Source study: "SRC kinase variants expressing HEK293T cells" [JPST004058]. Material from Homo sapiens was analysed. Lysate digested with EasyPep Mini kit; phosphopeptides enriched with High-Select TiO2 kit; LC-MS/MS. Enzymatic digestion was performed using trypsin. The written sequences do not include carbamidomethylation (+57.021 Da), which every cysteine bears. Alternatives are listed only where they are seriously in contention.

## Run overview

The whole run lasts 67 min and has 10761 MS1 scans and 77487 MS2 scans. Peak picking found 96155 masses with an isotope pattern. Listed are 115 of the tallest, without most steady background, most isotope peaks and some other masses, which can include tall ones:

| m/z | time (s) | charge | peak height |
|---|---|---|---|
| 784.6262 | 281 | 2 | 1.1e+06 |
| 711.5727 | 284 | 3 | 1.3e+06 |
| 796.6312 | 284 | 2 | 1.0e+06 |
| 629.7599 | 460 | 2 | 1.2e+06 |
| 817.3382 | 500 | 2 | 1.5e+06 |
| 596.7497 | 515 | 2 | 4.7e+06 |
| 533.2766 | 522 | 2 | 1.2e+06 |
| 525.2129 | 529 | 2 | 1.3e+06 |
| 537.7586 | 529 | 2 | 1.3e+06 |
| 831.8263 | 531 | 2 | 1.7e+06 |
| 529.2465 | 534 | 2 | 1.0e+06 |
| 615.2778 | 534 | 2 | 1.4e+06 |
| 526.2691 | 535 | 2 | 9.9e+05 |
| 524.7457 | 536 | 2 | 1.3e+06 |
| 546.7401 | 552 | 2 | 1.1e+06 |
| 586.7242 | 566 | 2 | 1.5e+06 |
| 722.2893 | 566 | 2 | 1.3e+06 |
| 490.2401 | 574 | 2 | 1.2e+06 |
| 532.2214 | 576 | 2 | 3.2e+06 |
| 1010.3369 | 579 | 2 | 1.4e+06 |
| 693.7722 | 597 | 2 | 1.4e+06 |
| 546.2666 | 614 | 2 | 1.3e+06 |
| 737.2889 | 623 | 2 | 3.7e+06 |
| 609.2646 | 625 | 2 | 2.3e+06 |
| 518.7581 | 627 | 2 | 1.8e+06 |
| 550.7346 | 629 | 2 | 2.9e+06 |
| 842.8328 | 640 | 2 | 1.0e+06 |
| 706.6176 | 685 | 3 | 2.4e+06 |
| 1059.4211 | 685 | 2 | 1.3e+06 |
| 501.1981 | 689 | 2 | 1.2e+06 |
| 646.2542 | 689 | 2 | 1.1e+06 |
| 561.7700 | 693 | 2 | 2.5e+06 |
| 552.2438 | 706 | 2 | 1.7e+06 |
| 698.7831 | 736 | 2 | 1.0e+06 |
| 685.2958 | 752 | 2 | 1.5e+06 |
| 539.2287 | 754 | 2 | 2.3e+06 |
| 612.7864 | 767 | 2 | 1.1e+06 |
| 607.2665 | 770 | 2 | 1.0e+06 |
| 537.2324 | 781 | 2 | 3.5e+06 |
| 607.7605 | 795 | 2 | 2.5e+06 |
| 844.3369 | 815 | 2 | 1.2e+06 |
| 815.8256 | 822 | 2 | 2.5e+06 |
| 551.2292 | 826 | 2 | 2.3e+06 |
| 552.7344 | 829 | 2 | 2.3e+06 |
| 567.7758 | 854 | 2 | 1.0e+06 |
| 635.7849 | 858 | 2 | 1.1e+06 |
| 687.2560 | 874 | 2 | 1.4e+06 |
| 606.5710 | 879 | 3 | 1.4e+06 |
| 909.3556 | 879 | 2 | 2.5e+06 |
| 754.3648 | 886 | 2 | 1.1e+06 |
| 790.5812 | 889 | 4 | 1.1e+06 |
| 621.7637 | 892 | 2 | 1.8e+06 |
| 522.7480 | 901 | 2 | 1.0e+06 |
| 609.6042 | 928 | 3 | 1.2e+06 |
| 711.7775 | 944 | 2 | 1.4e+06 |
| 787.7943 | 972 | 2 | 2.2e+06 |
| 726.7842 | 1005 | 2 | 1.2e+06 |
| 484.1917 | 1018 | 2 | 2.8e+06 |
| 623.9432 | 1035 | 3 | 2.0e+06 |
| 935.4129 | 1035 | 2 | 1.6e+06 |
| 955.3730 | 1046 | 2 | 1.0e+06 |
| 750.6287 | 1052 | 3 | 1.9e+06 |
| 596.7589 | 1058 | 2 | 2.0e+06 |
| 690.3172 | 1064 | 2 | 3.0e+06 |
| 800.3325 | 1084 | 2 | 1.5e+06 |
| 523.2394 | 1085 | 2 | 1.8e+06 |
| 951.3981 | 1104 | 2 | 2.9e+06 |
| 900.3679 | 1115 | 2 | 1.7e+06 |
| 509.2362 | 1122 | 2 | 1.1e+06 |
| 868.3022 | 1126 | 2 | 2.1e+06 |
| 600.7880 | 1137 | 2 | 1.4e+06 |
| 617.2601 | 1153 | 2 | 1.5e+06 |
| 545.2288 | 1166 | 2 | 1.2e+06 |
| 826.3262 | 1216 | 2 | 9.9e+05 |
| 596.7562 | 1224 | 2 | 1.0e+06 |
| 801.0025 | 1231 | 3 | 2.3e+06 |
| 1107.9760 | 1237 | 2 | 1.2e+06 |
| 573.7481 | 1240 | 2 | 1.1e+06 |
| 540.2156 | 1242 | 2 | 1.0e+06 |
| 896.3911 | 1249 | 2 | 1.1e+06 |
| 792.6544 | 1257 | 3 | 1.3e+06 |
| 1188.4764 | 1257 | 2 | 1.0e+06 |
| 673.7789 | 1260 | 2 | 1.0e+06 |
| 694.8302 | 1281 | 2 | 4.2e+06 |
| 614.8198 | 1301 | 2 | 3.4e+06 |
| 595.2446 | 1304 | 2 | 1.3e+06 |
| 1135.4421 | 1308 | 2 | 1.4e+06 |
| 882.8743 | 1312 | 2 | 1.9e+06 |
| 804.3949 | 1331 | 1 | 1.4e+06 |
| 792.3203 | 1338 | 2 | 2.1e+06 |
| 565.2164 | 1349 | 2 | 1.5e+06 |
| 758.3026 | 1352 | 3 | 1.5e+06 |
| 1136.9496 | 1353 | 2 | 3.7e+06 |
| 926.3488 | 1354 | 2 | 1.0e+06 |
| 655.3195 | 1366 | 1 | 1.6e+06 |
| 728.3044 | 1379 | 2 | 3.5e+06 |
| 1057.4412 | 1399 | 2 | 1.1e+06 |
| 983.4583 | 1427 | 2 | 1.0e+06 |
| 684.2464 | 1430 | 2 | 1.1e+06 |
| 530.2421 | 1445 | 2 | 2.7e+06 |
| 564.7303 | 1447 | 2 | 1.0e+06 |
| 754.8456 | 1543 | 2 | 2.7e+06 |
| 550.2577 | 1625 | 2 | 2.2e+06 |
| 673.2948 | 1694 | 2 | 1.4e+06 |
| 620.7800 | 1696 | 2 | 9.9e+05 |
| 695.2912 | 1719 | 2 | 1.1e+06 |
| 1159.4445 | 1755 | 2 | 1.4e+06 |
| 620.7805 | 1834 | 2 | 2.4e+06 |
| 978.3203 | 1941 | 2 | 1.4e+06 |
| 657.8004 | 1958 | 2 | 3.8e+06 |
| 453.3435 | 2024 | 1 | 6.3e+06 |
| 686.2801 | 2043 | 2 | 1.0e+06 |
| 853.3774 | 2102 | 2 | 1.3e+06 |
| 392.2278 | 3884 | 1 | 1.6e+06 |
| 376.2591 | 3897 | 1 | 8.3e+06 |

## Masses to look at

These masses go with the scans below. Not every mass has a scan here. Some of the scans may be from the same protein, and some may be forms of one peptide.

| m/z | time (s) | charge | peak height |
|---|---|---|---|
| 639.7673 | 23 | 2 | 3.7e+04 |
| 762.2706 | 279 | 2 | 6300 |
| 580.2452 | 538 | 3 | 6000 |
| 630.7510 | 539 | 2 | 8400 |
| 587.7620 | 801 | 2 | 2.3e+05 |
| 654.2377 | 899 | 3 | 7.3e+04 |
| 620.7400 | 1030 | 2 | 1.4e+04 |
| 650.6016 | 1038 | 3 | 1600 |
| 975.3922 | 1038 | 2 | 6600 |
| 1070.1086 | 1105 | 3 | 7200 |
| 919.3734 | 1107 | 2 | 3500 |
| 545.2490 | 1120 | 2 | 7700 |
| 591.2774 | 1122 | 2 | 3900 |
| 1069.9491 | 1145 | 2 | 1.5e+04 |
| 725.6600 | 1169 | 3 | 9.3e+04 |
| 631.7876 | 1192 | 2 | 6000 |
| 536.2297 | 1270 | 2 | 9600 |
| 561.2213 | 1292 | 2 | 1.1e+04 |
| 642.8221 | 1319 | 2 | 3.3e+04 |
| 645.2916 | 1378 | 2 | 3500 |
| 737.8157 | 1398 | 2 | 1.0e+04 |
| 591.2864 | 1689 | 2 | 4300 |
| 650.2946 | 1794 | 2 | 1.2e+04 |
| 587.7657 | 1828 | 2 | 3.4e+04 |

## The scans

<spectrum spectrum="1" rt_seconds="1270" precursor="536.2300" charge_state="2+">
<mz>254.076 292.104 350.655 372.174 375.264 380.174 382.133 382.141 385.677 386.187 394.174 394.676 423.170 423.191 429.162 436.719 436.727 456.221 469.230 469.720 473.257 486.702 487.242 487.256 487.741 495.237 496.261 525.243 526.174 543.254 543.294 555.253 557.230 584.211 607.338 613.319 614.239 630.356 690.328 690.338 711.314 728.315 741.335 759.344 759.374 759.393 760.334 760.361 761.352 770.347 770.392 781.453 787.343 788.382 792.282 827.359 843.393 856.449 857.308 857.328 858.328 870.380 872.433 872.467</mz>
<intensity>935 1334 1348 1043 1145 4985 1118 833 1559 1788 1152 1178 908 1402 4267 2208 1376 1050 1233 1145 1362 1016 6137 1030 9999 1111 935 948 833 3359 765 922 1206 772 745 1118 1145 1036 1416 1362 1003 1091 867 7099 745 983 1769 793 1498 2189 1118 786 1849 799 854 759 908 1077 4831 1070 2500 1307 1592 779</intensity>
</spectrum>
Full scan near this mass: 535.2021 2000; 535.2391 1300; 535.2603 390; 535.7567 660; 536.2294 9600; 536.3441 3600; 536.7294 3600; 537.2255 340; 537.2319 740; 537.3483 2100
Marked peaks:
456.221: y4
543.254: y5 +S
690.328: y6 +F
857.328: y7 +S(+79.97)
429.162: y7++
382.141: b3 +TLS(+79.97)
525.243: y5-H2O
759.344: y7-H3PO4
380.174: y7-H3PO4++
872.433: y8-H3PO4
436.719: y8-H3PO4++
770.347: b7-H3PO4
385.677: b7-H3PO4++
827.359: b8-H3PO4
487.242: precursor-H3PO4++
Possible peptides:
  TLS(+79.97)FSHDGK	0.99
From: THO complex subunit 3 (THOC3, Q96J01)

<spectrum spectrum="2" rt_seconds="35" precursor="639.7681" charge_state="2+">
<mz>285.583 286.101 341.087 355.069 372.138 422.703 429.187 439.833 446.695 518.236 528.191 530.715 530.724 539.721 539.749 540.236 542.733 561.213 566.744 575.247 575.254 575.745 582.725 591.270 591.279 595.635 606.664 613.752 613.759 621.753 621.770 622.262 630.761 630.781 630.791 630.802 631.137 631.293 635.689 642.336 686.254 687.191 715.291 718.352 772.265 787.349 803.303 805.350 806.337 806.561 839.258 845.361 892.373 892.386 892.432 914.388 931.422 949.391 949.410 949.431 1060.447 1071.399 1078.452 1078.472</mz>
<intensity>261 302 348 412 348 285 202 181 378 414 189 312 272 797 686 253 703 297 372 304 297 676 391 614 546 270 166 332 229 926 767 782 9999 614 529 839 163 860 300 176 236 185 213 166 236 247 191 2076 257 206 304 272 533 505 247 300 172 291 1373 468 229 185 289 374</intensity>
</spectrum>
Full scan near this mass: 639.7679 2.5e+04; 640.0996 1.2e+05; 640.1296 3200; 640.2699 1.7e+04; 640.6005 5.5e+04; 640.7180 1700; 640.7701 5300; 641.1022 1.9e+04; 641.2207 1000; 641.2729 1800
Marked peaks:
518.236: y3 +Y(+79.97)KK
805.350: y6 +SAE
892.386: y7 +S
446.695: y7++
949.410: y8 +G
1078.452: y9 +E
539.721: y9++
575.247: y10++ +A
561.213: b6
787.349: y6-H2O
1060.447: y9-H2O
530.724: y9-H2O++
630.761: precursor-H2O++
Possible peptides:
  EAEGSSAEY(+79.97)KK	0.99
From: Nuclear autoantigenic sperm protein (NASP, P49321)

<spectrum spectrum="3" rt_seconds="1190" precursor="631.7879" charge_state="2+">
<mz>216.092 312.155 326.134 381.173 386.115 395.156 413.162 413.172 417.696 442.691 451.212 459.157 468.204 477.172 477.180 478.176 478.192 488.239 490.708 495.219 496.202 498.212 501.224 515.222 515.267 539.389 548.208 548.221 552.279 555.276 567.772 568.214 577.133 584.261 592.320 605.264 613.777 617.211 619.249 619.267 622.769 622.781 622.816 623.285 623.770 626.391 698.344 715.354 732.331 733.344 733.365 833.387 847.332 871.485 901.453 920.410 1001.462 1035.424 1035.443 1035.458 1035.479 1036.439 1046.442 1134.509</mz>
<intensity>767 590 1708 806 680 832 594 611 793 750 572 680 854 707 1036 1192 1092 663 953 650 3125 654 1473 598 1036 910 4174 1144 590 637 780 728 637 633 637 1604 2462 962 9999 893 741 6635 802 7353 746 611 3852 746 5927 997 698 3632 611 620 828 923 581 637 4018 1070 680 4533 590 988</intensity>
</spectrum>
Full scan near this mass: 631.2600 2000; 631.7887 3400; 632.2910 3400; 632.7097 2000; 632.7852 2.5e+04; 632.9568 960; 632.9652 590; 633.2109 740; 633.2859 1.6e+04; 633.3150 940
Marked peaks:
477.172: y3 +Y(+79.97)SK
548.208: y4 +A
619.249: y5 +A
732.331: y6 +L
833.387: y7 +T
920.410: y8 +S
1035.443: y9 +D
1134.509: y10 +V
715.354: b7
459.157: y3-H2O
326.134: b3-NH3
413.162: b4-NH3
698.344: b7-NH3
622.781: precursor-H2O++
623.285: precursor-NH3++
1036.439: y9 M+1
Possible peptides:
  QVDSTLAAY(+79.97)SK	0.99
From: Zinc finger protein 507 (ZNF507, Q8TCN5)

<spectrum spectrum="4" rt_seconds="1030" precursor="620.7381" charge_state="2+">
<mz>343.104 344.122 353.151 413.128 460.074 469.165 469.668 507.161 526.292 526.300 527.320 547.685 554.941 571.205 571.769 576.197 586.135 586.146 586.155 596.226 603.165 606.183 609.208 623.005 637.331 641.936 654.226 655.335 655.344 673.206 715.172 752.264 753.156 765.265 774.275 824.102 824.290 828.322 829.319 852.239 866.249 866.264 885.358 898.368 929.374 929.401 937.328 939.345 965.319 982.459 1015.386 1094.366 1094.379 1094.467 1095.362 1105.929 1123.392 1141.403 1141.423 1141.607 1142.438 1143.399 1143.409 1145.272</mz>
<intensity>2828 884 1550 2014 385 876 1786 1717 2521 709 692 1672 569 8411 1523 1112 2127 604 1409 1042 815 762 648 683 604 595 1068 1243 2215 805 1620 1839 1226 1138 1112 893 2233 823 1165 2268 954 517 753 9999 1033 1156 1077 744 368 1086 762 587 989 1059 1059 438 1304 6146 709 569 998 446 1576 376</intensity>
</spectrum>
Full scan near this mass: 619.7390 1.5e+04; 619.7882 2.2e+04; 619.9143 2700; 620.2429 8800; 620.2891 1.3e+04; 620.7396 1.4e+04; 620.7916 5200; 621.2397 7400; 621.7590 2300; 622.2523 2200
Marked peaks:
526.300: y4
655.344: y5 +E
898.368: y6 +Y(+79.97)
1141.403: y7 +Y(+79.97)
571.205: y7++
343.104: b2 +VY(+79.97)
586.135: b3 +Y(+79.97)
715.172: b4 +E
852.239: b5 +H
965.319: b6 +L
1094.366: b7 +E
547.685: b7++
637.331: y5-H2O
1123.392: y7-H2O
937.328: a6
Possible peptides:
  VY(+79.97)Y(+79.97)EHLEK	0.99
From: Small subunit processome component 20 homolog (UTP20, O75691)

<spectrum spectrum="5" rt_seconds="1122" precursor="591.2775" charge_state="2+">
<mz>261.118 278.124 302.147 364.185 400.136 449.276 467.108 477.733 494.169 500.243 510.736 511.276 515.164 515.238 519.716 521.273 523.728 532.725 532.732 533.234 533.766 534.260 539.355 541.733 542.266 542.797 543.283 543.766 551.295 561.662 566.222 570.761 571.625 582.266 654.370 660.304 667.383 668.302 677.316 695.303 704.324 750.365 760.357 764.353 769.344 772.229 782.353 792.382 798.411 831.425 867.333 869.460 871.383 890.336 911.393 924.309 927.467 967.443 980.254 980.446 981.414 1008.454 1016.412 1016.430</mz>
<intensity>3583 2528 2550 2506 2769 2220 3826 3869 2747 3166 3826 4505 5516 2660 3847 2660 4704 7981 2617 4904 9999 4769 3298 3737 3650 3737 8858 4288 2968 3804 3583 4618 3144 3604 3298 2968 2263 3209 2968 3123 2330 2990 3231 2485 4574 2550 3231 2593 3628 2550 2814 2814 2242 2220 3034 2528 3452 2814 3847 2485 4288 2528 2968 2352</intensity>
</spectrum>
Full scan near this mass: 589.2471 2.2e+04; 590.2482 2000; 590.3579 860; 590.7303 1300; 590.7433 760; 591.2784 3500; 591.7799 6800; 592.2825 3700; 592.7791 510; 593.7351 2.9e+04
Marked peaks:
667.383: y5
533.766: y7++ +Y(+79.97)R
515.164: b3 +DY(+79.97)R
582.266: precursor-H2O++
Possible peptides:
  DY(+79.97)REIIHR	0.75
  other	0.25
From: Small subunit processome component 20 homolog (UTP20, O75691), if the peptide is right

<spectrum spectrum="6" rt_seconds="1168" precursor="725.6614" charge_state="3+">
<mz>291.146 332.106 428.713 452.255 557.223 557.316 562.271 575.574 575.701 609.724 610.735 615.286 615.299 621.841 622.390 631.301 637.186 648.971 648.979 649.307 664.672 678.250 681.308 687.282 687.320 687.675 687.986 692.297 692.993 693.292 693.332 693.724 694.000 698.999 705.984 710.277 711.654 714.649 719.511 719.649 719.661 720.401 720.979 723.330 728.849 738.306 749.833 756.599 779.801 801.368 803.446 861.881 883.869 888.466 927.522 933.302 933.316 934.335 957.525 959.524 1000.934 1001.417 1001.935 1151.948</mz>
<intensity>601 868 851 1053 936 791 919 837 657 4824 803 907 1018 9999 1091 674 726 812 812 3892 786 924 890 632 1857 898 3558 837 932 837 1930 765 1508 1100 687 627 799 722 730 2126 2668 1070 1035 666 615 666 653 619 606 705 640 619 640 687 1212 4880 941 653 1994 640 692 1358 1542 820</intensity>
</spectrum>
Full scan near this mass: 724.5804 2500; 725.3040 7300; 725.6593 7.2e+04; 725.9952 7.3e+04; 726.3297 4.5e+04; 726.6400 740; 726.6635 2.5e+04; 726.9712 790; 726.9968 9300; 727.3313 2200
Marked peaks:
803.446: y7
957.525: y9 +PG
557.316: y10++ +R
621.841: y11++ +E
615.286: y15+++
648.971: y16+++ +T
332.106: b3 +DDT
933.302: b7
609.724: b9++ +ER
883.869: b15++
1000.934: b17++ +PH
557.223: b5-H2O
678.250: b11-NH3++
692.993: precursor-H3PO4+++
719.661: precursor-H2O+++
693.332: precursor-H3PO4+++ M+1
Possible peptides:
  DDTSRY(+79.97)DERPGPSPLPHR	0.70
  DDTS(+79.97)RYDERPGPSPLPHR	0.15
  other	0.15
The peaks do not settle the modification site.
From: U1 small nuclear ribonucleoprotein 70 kDa (SNRNP70, P08621)

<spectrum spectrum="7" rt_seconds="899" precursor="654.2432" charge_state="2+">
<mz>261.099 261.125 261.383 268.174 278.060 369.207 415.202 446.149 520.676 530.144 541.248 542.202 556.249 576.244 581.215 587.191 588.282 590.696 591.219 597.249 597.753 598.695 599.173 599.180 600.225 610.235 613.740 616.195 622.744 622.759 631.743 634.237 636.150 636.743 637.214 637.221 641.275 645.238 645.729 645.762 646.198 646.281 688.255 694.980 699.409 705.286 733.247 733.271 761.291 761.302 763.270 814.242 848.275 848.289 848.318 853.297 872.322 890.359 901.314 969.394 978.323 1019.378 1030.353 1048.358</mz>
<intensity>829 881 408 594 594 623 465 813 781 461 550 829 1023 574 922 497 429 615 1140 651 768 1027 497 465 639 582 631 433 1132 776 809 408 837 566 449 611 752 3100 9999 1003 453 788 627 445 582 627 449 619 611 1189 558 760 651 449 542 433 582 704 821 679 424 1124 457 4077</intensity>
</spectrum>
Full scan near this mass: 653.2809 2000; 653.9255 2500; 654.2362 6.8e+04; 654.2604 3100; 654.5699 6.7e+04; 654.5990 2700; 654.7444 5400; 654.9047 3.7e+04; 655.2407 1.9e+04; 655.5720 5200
Marked peaks:
761.302: y5
890.359: y6 +E
1019.378: y7 +E
872.322: y6-H2O
581.215: y8-H2O++
616.195: b5-H2O
763.270: b6-H2O
901.314: b7-NH3
261.099: a2
645.238: precursor-H2O++
645.729: precursor-NH3++
Possible peptides:
  QCEESFHY(+79.97)K	0.85
  other	0.15
From: Zinc finger protein 507 (ZNF507, Q8TCN5)

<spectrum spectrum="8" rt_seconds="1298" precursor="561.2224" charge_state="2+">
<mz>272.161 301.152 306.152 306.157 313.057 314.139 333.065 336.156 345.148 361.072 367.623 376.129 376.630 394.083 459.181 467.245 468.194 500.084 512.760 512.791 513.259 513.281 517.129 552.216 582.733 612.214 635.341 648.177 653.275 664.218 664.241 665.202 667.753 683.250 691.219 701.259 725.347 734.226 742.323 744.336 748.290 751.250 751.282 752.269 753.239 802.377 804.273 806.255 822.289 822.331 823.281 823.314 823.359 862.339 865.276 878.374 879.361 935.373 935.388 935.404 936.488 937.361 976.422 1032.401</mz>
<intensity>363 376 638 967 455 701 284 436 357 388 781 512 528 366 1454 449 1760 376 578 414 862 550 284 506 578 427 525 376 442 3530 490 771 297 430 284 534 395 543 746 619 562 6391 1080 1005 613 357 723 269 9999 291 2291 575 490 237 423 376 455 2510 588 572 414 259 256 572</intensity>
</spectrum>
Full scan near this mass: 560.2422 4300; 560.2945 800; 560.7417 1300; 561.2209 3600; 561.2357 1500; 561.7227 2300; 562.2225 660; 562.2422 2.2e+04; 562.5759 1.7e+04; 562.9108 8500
Marked peaks:
306.157: y2 +MR
664.218: y4 +Y(+79.97)D
751.250: y5 +S
376.129: y5++
822.289: y6 +A
935.373: y7 +L
468.194: y7++
701.259: b6
734.226: y5-NH3
804.273: y6-H2O
459.181: y7-H2O++
683.250: b6-H2O
272.161: a3
552.216: precursor-H2O++
Possible peptides:
  GELASY(+79.97)DMR	0.99
From: Isocitrate dehydrogenase [NAD] subunit beta, mitochondrial (IDH3B, O43837)

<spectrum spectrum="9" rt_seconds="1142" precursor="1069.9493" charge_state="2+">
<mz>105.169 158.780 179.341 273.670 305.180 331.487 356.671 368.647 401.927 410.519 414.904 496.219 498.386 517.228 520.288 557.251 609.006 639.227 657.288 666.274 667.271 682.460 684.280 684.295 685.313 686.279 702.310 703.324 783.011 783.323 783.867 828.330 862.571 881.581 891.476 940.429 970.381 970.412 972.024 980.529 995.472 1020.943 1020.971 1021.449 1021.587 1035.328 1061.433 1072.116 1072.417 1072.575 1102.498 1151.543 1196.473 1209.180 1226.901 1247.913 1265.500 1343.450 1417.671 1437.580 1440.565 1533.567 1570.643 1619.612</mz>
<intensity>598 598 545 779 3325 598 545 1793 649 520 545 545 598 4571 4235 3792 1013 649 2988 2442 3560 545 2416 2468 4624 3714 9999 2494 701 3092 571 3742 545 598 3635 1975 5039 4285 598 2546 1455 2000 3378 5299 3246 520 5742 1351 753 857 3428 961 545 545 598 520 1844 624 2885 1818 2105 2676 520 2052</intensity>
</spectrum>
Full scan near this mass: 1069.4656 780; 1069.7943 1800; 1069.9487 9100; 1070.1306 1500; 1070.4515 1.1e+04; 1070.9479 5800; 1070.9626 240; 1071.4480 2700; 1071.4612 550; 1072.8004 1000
Marked peaks:
305.180: y3 +SAK
970.381: y10
1437.580: y15
783.323: y16++ +Q
517.228: b5
1619.612: b16
1265.500: y13-H2O
684.295: b7-H2O
1020.943: precursor-H3PO4++
1061.433: precursor-NH3++
Possible peptides:
  SLSDNGQPGTPDPADS(+79.97)GGTSAK	0.55
  SLSDNGQPGT(+79.97)PDPADSGGTSAK	0.20
  SLSDNGQPGTPDPADSGGT(+79.97)SAK	0.10
The peaks do not settle the modification site.
From: Small subunit processome component 20 homolog (UTP20, O75691)

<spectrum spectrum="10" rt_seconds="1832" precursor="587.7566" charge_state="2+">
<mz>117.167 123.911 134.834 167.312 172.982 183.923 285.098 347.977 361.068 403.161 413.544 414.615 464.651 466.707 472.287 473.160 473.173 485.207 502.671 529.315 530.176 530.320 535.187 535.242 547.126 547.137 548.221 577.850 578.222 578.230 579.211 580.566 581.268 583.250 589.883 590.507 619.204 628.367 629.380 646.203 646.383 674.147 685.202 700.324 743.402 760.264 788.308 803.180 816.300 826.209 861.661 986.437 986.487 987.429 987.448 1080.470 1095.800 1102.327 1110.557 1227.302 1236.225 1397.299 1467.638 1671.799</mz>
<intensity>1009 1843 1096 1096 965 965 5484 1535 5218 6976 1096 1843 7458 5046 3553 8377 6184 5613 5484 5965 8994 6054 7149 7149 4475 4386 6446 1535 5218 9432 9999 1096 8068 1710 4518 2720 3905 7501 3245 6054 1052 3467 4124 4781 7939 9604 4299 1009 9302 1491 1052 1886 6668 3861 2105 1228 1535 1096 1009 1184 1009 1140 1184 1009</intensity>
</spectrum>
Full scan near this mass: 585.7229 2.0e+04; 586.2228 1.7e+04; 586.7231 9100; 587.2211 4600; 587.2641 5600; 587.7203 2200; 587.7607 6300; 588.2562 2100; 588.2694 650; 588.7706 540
Marked peaks:
472.287: y4
529.315: y5 +G
628.367: y6 +V
743.402: y7 +D
986.437: y8 +Y(+79.97)
547.126: b4
646.203: b5 +V
816.300: b7 +GL
485.207: y8-NH3++
685.202: b6-H2O
788.308: a7
987.448: y8 M+1
Possible peptides:
  GMY(+79.97)DVGLPSR	0.90
From: UDP-N-acetylhexosamine pyrophosphorylase (UAP1, Q16222)

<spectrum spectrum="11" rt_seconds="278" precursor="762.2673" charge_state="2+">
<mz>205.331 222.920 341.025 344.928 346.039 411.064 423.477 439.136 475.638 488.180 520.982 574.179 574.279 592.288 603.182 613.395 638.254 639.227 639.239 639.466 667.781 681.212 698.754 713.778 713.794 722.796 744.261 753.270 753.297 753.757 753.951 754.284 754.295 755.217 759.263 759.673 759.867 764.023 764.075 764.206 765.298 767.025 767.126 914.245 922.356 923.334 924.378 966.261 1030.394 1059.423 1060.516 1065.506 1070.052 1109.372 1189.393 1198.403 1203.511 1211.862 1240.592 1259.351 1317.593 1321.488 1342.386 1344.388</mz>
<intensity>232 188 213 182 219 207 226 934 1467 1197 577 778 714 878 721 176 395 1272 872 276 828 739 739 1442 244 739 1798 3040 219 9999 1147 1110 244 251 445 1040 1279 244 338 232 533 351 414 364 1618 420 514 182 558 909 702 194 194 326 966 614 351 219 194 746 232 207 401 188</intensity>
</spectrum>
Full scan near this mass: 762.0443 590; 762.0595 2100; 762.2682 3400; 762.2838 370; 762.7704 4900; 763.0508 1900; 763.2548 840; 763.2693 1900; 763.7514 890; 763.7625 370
Marked peaks:
592.288: y5
922.356: y7 +SY(+79.97)
1059.423: y8 +H
574.279: y5-H2O
914.245: b7-H2O
1259.351: b10-NH3
753.270: precursor-H2O++
753.757: precursor-NH3++
Possible peptides:
  CSGCHSY(+79.97)QESTK	0.60
  CSGCHSYQES(+79.97)TK	0.10
  CSGCHSYQEST(+79.97)K	0.10
The peaks do not settle the modification site.
From: Ubiquitin carboxyl-terminal hydrolase 22 (USP22, Q9UPT9)

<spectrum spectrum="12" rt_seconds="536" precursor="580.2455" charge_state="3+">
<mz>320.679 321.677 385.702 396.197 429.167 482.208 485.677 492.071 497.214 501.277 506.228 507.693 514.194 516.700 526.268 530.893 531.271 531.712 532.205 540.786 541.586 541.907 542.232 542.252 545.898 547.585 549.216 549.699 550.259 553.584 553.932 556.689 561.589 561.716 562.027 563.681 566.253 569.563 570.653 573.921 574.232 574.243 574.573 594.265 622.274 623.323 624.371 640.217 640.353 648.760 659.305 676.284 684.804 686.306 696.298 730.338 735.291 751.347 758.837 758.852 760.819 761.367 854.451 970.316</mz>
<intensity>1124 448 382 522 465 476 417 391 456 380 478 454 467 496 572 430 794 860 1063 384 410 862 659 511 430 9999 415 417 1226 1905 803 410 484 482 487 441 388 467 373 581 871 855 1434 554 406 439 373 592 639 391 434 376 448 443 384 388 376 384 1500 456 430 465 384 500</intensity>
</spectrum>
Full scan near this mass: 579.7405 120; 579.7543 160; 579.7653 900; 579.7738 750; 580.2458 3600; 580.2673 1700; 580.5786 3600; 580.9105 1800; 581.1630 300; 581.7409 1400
Marked peaks:
640.353: y5
320.679: y5++
550.259: y10++
970.316: b9
526.268: y4-NH3
623.323: y5-NH3
542.232: b5-H3PO4
547.585: precursor-H3PO4+++
574.243: precursor-H2O+++
574.573: precursor-NH3+++
Possible peptides:
  NRS(+79.97)SDGGSEEPPDRR	0.30
  NRSS(+79.97)DGGSEEPPDRR	0.30
  other	0.40
The peaks do not settle the modification site.
From: Protein TANC2 (TANC2, Q9HCD6), if the peptide is right

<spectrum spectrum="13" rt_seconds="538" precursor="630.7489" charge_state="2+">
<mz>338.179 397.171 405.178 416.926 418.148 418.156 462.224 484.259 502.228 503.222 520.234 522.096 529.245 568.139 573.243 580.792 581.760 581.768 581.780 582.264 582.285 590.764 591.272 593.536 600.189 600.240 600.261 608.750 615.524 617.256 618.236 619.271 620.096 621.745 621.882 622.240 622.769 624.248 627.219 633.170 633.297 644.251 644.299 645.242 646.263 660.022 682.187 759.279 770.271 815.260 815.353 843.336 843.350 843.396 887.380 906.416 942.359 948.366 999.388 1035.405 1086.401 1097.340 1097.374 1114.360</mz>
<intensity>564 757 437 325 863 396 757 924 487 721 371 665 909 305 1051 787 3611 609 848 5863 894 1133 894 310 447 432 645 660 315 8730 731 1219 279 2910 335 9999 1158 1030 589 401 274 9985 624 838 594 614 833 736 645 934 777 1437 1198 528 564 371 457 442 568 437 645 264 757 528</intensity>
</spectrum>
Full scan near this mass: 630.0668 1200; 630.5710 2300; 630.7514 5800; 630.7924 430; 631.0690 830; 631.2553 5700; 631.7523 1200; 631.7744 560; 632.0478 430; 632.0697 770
Marked peaks:
418.148: y2 +Y(+79.97)R
644.251: y4 +PE
759.279: y5 +D
502.228: b4
617.256: b5 +D
843.350: b7 +PE
1086.401: b8 +Y(+79.97)
627.219: y4-NH3
600.240: b5-NH3
815.353: a7
581.760: precursor-H3PO4++
621.745: precursor-H2O++
622.240: precursor-NH3++
Possible peptides:
  REESDPEY(+79.97)R	0.90
From: WD repeat-containing protein 7 (WDR7, Q9Y4E6)

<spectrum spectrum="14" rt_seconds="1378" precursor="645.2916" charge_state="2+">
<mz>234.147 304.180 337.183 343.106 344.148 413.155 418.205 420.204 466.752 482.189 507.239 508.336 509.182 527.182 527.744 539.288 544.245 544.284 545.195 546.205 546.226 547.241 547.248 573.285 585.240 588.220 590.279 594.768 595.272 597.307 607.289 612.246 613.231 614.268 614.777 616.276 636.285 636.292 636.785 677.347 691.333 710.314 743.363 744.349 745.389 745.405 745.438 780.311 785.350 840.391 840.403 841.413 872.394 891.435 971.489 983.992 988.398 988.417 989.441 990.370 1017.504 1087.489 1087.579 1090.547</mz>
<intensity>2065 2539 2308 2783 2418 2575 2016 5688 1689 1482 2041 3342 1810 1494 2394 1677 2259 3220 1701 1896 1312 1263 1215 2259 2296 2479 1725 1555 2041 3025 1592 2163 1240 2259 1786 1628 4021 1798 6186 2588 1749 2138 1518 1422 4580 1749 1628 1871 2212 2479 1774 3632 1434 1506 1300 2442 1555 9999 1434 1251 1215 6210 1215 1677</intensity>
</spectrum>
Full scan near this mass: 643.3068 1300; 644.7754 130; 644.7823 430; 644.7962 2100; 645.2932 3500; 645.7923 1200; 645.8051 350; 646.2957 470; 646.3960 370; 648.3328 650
Marked peaks:
418.205: y3 +DQR
547.248: y4 +E
745.389: y6 +VV
988.417: y7 +Y(+79.97)
1087.489: y8 +V
544.245: y8++
594.768: y9++ +T
545.195: b4
872.394: b7 +VVE
636.285: precursor-H2O++
636.785: precursor-NH3++
344.148: int(VED)
595.272: y9++ M+1
Possible peptides:
  TTVY(+79.97)VVEDQR	0.99
From: Cysteine-rich and transmembrane domain-containing protein 1 (CYSTM1, Q9H1C7)

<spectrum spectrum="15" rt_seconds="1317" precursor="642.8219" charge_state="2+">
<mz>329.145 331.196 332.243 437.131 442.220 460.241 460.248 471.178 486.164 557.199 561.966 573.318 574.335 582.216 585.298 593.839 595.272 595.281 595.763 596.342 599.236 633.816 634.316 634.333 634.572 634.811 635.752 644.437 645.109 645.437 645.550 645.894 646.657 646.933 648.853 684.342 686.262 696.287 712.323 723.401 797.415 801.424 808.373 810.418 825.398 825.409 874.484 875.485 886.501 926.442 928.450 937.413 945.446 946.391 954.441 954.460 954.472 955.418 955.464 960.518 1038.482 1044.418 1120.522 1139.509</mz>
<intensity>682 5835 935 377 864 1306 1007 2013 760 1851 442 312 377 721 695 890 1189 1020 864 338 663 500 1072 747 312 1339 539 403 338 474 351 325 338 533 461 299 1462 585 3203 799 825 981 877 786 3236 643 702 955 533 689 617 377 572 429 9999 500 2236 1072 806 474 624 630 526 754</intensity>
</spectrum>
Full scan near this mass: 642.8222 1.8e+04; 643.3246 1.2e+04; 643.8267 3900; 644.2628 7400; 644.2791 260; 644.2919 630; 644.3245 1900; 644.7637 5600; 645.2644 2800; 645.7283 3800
Marked peaks:
331.196: y3 +PSK
460.241: y4 +E
573.318: y5 +L
471.178: b3 +Y(+79.97)RA
599.236: b4 +Q
712.323: b5 +L
825.398: b6 +L
954.441: b7 +E
582.216: b4-NH3
808.373: b6-NH3
937.413: b7-NH3
1120.522: b9-H2O
593.839: precursor-H3PO4++
633.816: precursor-H2O++
634.316: precursor-NH3++
Possible peptides:
  Y(+79.97)RAQLLEPSK	0.99
From: Developmentally-regulated GTP-binding protein 2 (DRG2, P55039)

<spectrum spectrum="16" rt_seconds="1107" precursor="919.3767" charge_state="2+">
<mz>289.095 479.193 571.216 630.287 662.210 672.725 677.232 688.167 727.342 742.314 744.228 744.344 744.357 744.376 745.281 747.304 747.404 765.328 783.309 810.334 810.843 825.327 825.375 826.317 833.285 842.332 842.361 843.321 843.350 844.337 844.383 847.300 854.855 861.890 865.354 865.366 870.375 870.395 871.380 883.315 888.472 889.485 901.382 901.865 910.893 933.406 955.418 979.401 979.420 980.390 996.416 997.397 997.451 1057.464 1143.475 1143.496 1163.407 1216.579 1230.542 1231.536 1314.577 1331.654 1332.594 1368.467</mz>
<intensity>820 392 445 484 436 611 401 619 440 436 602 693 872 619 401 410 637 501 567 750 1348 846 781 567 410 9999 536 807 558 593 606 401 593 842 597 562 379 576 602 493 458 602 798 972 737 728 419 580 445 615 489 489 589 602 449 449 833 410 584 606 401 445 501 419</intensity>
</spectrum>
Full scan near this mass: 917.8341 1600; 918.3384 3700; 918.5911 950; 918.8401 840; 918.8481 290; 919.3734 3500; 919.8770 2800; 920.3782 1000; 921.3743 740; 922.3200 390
Marked peaks:
571.216: y4
745.281: y6 +SS
842.332: y7 +P
955.418: y8 +I
1143.496: y10 +ST
1230.542: y11 +S
810.334: y14++ +QCT
883.315: b8
996.416: b9 +I
744.357: y7-H3PO4
677.232: b6-H2O
979.401: b9-NH3
870.375: precursor-H3PO4++
810.843: y14++ M+1
1231.536: y11 M+1
Possible peptides:
  MSQCTSSTIPSSS(+79.97)QEK	0.65
  MSQCTSSTIPSS(+79.97)SQEK	0.10
  MSQCTSSTIPS(+79.97)SSQEK	0.10
The peaks do not settle the modification site.
From: Nuclear receptor coactivator 3 (NCOA3, Q9Y6Q9)

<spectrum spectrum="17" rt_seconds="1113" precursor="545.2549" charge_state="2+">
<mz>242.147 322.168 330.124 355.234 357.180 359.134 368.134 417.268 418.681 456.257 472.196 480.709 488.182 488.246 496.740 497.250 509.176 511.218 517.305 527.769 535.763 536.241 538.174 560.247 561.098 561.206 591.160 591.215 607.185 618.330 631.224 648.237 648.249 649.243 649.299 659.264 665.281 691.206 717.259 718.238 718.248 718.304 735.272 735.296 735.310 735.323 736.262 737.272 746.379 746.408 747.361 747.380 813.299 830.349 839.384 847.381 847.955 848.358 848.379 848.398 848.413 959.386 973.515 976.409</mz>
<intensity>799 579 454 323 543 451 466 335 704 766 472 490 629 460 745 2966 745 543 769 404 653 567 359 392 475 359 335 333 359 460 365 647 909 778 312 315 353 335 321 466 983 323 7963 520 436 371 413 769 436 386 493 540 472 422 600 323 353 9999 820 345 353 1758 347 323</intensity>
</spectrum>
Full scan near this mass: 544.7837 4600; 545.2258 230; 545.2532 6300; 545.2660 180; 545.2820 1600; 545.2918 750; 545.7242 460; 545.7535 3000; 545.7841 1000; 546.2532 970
Marked peaks:
591.215: y4
648.237: y5 +G
735.272: y6 +S
368.134: y6++
848.358: y7 +I
976.409: y8 +Q
242.147: b2 +IQ
355.234: b3 +I
631.224: y5-NH3
717.259: y6-H2O
718.248: y6-NH3
359.134: y6-H2O++
830.349: y7-H2O
959.386: y8-NH3
536.241: precursor-H2O++
Possible peptides:
  IQISGSNY(+79.97)K	0.95
From: E3 ubiquitin-protein ligase XIAP (XIAP, P98170)

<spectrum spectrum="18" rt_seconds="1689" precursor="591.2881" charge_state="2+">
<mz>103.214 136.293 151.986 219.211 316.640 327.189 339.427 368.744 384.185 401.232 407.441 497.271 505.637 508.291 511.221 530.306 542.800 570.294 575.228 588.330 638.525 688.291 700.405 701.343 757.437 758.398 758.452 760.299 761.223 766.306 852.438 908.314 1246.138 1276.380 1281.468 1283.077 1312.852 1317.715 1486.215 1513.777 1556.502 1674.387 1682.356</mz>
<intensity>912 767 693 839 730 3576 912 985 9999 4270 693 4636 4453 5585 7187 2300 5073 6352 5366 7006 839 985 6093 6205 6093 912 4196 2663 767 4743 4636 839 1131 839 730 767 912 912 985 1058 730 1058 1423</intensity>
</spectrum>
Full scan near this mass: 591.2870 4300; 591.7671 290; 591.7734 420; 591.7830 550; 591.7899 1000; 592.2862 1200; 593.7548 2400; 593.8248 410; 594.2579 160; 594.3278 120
Marked peaks:
530.306: y4
700.405: y6 +IG
757.437: y7 +G
766.306: b8
570.294: y5-NH3
384.185: b5-H3PO4
497.271: b6-H3PO4
Possible peptides:
  T(+79.97)GSVGIGNLQR	0.65
  TGS(+79.97)VGIGNLQR	0.30
The peaks do not settle the modification site.
From: Plakophilin-4 (PKP4, Q99569)

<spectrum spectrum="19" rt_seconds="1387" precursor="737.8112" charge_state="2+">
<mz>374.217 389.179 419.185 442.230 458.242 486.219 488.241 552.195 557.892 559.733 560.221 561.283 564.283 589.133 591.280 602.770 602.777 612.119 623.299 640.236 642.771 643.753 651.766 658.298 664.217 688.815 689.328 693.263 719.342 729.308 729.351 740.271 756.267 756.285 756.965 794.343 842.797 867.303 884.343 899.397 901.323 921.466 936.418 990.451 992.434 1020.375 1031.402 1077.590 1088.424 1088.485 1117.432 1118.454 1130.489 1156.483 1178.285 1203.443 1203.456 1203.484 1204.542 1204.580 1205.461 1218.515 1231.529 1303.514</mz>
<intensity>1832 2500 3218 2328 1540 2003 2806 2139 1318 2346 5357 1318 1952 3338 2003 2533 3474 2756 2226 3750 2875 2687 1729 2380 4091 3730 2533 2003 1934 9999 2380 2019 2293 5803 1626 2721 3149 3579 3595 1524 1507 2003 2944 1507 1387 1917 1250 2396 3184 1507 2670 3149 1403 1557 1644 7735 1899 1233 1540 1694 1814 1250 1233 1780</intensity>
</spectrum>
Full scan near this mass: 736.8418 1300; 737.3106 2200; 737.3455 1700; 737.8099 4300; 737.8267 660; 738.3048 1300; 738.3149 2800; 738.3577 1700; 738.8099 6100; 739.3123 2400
Marked peaks:
756.285: y6
884.343: y7 +Q
1031.402: y8 +F
1088.424: y9 +G
1203.456: y10 +D
651.766: y11++ +V
591.280: b6
719.342: b7 +Q
442.230: y4-H3PO4
658.298: y6-H3PO4
867.303: y7-NH3
990.451: y9-H3PO4
1204.542: y11-H3PO4
602.777: y11-H3PO4++
642.771: y11-H2O++
688.815: precursor-H3PO4++
729.308: precursor-NH3++
Possible peptides:
  TAVDGFQSES(+79.97)PEK	0.98
From: Chromodomain Y-like protein (CDYL, Q9Y232)

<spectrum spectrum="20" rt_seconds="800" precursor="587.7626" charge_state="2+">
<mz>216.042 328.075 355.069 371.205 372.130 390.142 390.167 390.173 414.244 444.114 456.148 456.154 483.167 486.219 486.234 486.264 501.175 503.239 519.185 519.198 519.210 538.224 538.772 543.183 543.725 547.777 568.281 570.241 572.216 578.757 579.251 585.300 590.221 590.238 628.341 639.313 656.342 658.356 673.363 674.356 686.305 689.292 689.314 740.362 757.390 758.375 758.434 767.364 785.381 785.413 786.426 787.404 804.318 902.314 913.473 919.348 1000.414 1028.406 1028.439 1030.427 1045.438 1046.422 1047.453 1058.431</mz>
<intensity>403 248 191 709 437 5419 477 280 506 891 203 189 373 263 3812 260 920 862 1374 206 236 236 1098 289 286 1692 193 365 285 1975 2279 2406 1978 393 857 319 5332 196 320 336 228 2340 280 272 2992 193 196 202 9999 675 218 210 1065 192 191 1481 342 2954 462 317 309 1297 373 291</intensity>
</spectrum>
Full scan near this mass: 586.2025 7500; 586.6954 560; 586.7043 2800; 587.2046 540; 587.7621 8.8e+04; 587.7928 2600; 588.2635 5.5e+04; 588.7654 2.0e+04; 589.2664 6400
Marked peaks:
390.142: y2 +Y(+79.97)K
519.185: y3 +E
590.221: y4 +A
689.292: y5 +V
804.318: y6 +D
919.348: y7 +D
538.224: y8++ +R
371.205: b3 +VRD
486.234: b4 +D
585.300: b5 +V
656.342: b6 +A
785.381: b7 +E
1028.406: b8 +Y(+79.97)
372.130: y2-H2O
501.175: y3-H2O
572.216: y4-H2O
902.314: y7-NH3
1058.431: y8-NH3
568.281: b5-NH3
639.313: b6-NH3
767.364: b7-H2O
628.341: a6
757.390: a7
1000.414: a8
538.772: precursor-H3PO4++
578.757: precursor-H2O++
579.251: precursor-NH3++
444.114: int(AEY(+79.97))
543.183: int(VAEY(+79.97))
216.042: imm Y(ph)
Possible peptides:
  VRDDVAEY(+79.97)K	0.99
From: Bystin (BYSL, Q13895)

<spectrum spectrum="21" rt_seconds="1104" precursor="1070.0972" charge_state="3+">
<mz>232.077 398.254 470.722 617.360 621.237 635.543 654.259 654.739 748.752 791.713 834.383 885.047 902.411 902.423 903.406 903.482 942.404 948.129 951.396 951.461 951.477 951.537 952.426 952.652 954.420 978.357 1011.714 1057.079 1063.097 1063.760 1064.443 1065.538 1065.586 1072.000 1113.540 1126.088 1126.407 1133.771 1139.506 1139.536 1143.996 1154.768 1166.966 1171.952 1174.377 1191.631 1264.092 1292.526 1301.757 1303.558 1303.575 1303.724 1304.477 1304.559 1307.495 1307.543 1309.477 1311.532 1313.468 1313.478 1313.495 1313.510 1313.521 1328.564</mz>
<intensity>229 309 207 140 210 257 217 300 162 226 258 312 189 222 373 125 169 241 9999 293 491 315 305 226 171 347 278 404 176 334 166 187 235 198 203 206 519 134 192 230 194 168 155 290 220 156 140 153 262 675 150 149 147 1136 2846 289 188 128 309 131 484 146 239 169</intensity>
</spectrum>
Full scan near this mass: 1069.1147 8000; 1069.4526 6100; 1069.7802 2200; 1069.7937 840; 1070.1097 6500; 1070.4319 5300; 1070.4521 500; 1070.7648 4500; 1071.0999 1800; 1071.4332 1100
Marked peaks: no assignments
Possible peptides: no peptide assigned

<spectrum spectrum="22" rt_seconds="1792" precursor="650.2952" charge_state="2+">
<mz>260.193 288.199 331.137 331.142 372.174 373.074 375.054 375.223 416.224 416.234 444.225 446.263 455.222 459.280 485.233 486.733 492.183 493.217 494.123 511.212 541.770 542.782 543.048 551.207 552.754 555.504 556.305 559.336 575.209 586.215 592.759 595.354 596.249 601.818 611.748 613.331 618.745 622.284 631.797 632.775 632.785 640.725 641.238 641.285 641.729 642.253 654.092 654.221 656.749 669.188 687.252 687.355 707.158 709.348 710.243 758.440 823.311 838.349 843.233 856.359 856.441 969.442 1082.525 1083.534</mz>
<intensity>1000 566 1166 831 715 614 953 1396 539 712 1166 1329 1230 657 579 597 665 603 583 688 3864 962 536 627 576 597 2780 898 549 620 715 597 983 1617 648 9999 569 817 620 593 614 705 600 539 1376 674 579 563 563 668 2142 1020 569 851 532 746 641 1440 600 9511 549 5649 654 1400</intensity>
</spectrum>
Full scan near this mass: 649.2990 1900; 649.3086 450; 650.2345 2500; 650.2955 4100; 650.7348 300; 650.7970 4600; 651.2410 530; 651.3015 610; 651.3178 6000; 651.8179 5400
Marked peaks:
556.305: y6
613.331: y7 +G
856.359: y8 +Y(+79.97)
969.442: y9 +L
485.233: y9++
1082.525: y10 +L
541.770: y10++
331.142: b3 +GCL
444.225: b4 +L
687.252: b5 +Y(+79.97)
838.349: y8-H2O
823.311: b7-H2O
416.234: a4
641.285: precursor-H2O++
Possible peptides:
  GCLLY(+79.97)GPPGTGK	0.90
From: 26S proteasome regulatory subunit 10B (PSMC6, P62333)

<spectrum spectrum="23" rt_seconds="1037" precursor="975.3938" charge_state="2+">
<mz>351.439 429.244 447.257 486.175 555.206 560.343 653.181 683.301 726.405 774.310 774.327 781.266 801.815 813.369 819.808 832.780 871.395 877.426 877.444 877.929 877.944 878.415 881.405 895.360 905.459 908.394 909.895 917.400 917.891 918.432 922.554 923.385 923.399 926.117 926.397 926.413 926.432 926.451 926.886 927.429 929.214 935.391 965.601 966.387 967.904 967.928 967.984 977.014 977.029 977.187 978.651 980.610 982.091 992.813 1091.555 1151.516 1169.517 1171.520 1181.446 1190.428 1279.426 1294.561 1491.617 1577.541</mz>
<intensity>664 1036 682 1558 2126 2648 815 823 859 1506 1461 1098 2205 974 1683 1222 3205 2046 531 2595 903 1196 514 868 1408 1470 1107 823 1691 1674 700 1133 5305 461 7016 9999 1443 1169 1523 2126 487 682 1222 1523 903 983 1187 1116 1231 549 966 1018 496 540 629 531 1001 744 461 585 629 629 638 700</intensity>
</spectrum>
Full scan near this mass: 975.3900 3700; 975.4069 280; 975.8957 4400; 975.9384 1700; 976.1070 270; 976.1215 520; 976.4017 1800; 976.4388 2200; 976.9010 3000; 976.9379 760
Marked peaks:
447.257: y4
560.343: y5 +L
905.459: y8 +TED
1169.517: y10 +PS(+79.97)
813.369: y14++
653.181: b5
781.266: b6 +K
429.244: y4-H2O
1151.516: y10-H2O
555.206: b5-H3PO4
683.301: b6-H3PO4
926.397: precursor-H3PO4++
966.387: precursor-H2O++
Possible peptides:
  (+42.01)-S(+79.97)DQEAKPS(+79.97)TEDLGDKK	0.90
From: Small ubiquitin-related modifier 1 (SUMO1, P63165)

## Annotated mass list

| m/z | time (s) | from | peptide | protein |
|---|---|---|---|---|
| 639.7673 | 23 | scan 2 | EAEGSSAEY(+79.97)KK | NASP |
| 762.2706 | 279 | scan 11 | CSGCHSY(+79.97)QESTK (site uncertain) | USP22 |
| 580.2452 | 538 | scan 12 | NRS(+79.97)SDGGSEEPPDRR (only a guess) | TANC2, if the peptide is right |
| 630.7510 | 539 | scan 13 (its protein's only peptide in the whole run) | REESDPEY(+79.97)R | WDR7 (rests on one peptide) |
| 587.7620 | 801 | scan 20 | VRDDVAEY(+79.97)K | BYSL |
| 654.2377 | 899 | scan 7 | QCEESFHY(+79.97)K | ZNF507 |
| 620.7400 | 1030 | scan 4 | VY(+79.97)Y(+79.97)EHLEK | UTP20 |
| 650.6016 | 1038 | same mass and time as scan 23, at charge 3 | (+42.01)-S(+79.97)DQEAKPS(+79.97)TEDLGDKK | SUMO1 |
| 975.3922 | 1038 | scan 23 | (+42.01)-S(+79.97)DQEAKPS(+79.97)TEDLGDKK | SUMO1 |
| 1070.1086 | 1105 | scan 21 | unlabelled | - |
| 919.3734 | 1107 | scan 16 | MSQCTSSTIPSSS(+79.97)QEK (site uncertain) | NCOA3 |
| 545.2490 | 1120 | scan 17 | IQISGSNY(+79.97)K | XIAP |
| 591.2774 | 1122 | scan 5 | DY(+79.97)REIIHR (uncertain) | UTP20, if the peptide is right |
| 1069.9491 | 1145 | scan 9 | SLSDNGQPGTPDPADS(+79.97)GGTSAK (site uncertain) | UTP20 |
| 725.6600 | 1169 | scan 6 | DDTSRY(+79.97)DERPGPSPLPHR (site uncertain) | SNRNP70 |
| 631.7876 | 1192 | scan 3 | QVDSTLAAY(+79.97)SK | ZNF507 |
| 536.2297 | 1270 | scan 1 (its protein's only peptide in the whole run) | TLS(+79.97)FSHDGK | THOC3 (rests on one peptide) |
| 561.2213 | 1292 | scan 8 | GELASY(+79.97)DMR | IDH3B |
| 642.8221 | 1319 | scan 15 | Y(+79.97)RAQLLEPSK | DRG2 |
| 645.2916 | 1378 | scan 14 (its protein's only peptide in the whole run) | TTVY(+79.97)VVEDQR | CYSTM1 (rests on one peptide) |
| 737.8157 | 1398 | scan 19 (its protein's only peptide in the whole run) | TAVDGFQSES(+79.97)PEK | CDYL (rests on one peptide) |
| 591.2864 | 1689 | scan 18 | T(+79.97)GSVGIGNLQR (site uncertain) | PKP4 |
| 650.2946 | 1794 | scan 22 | GCLLY(+79.97)GPPGTGK | PSMC6 |
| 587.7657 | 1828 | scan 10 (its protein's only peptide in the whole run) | GMY(+79.97)DVGLPSR | UAP1 (rests on one peptide) |

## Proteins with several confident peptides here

- Scans 3 and 7: 2 peptides of Zinc finger protein 507 (ZNF507, Q8TCN5). These scans cover residues 532-542 and 701-709 of its 953 residues.
- Scans 4 and 9: 2 peptides of Small subunit processome component 20 homolog (UTP20, O75691). These scans cover residues 758-765 and 1732-1753 of its 2785 residues. Scan 5 may belong here too.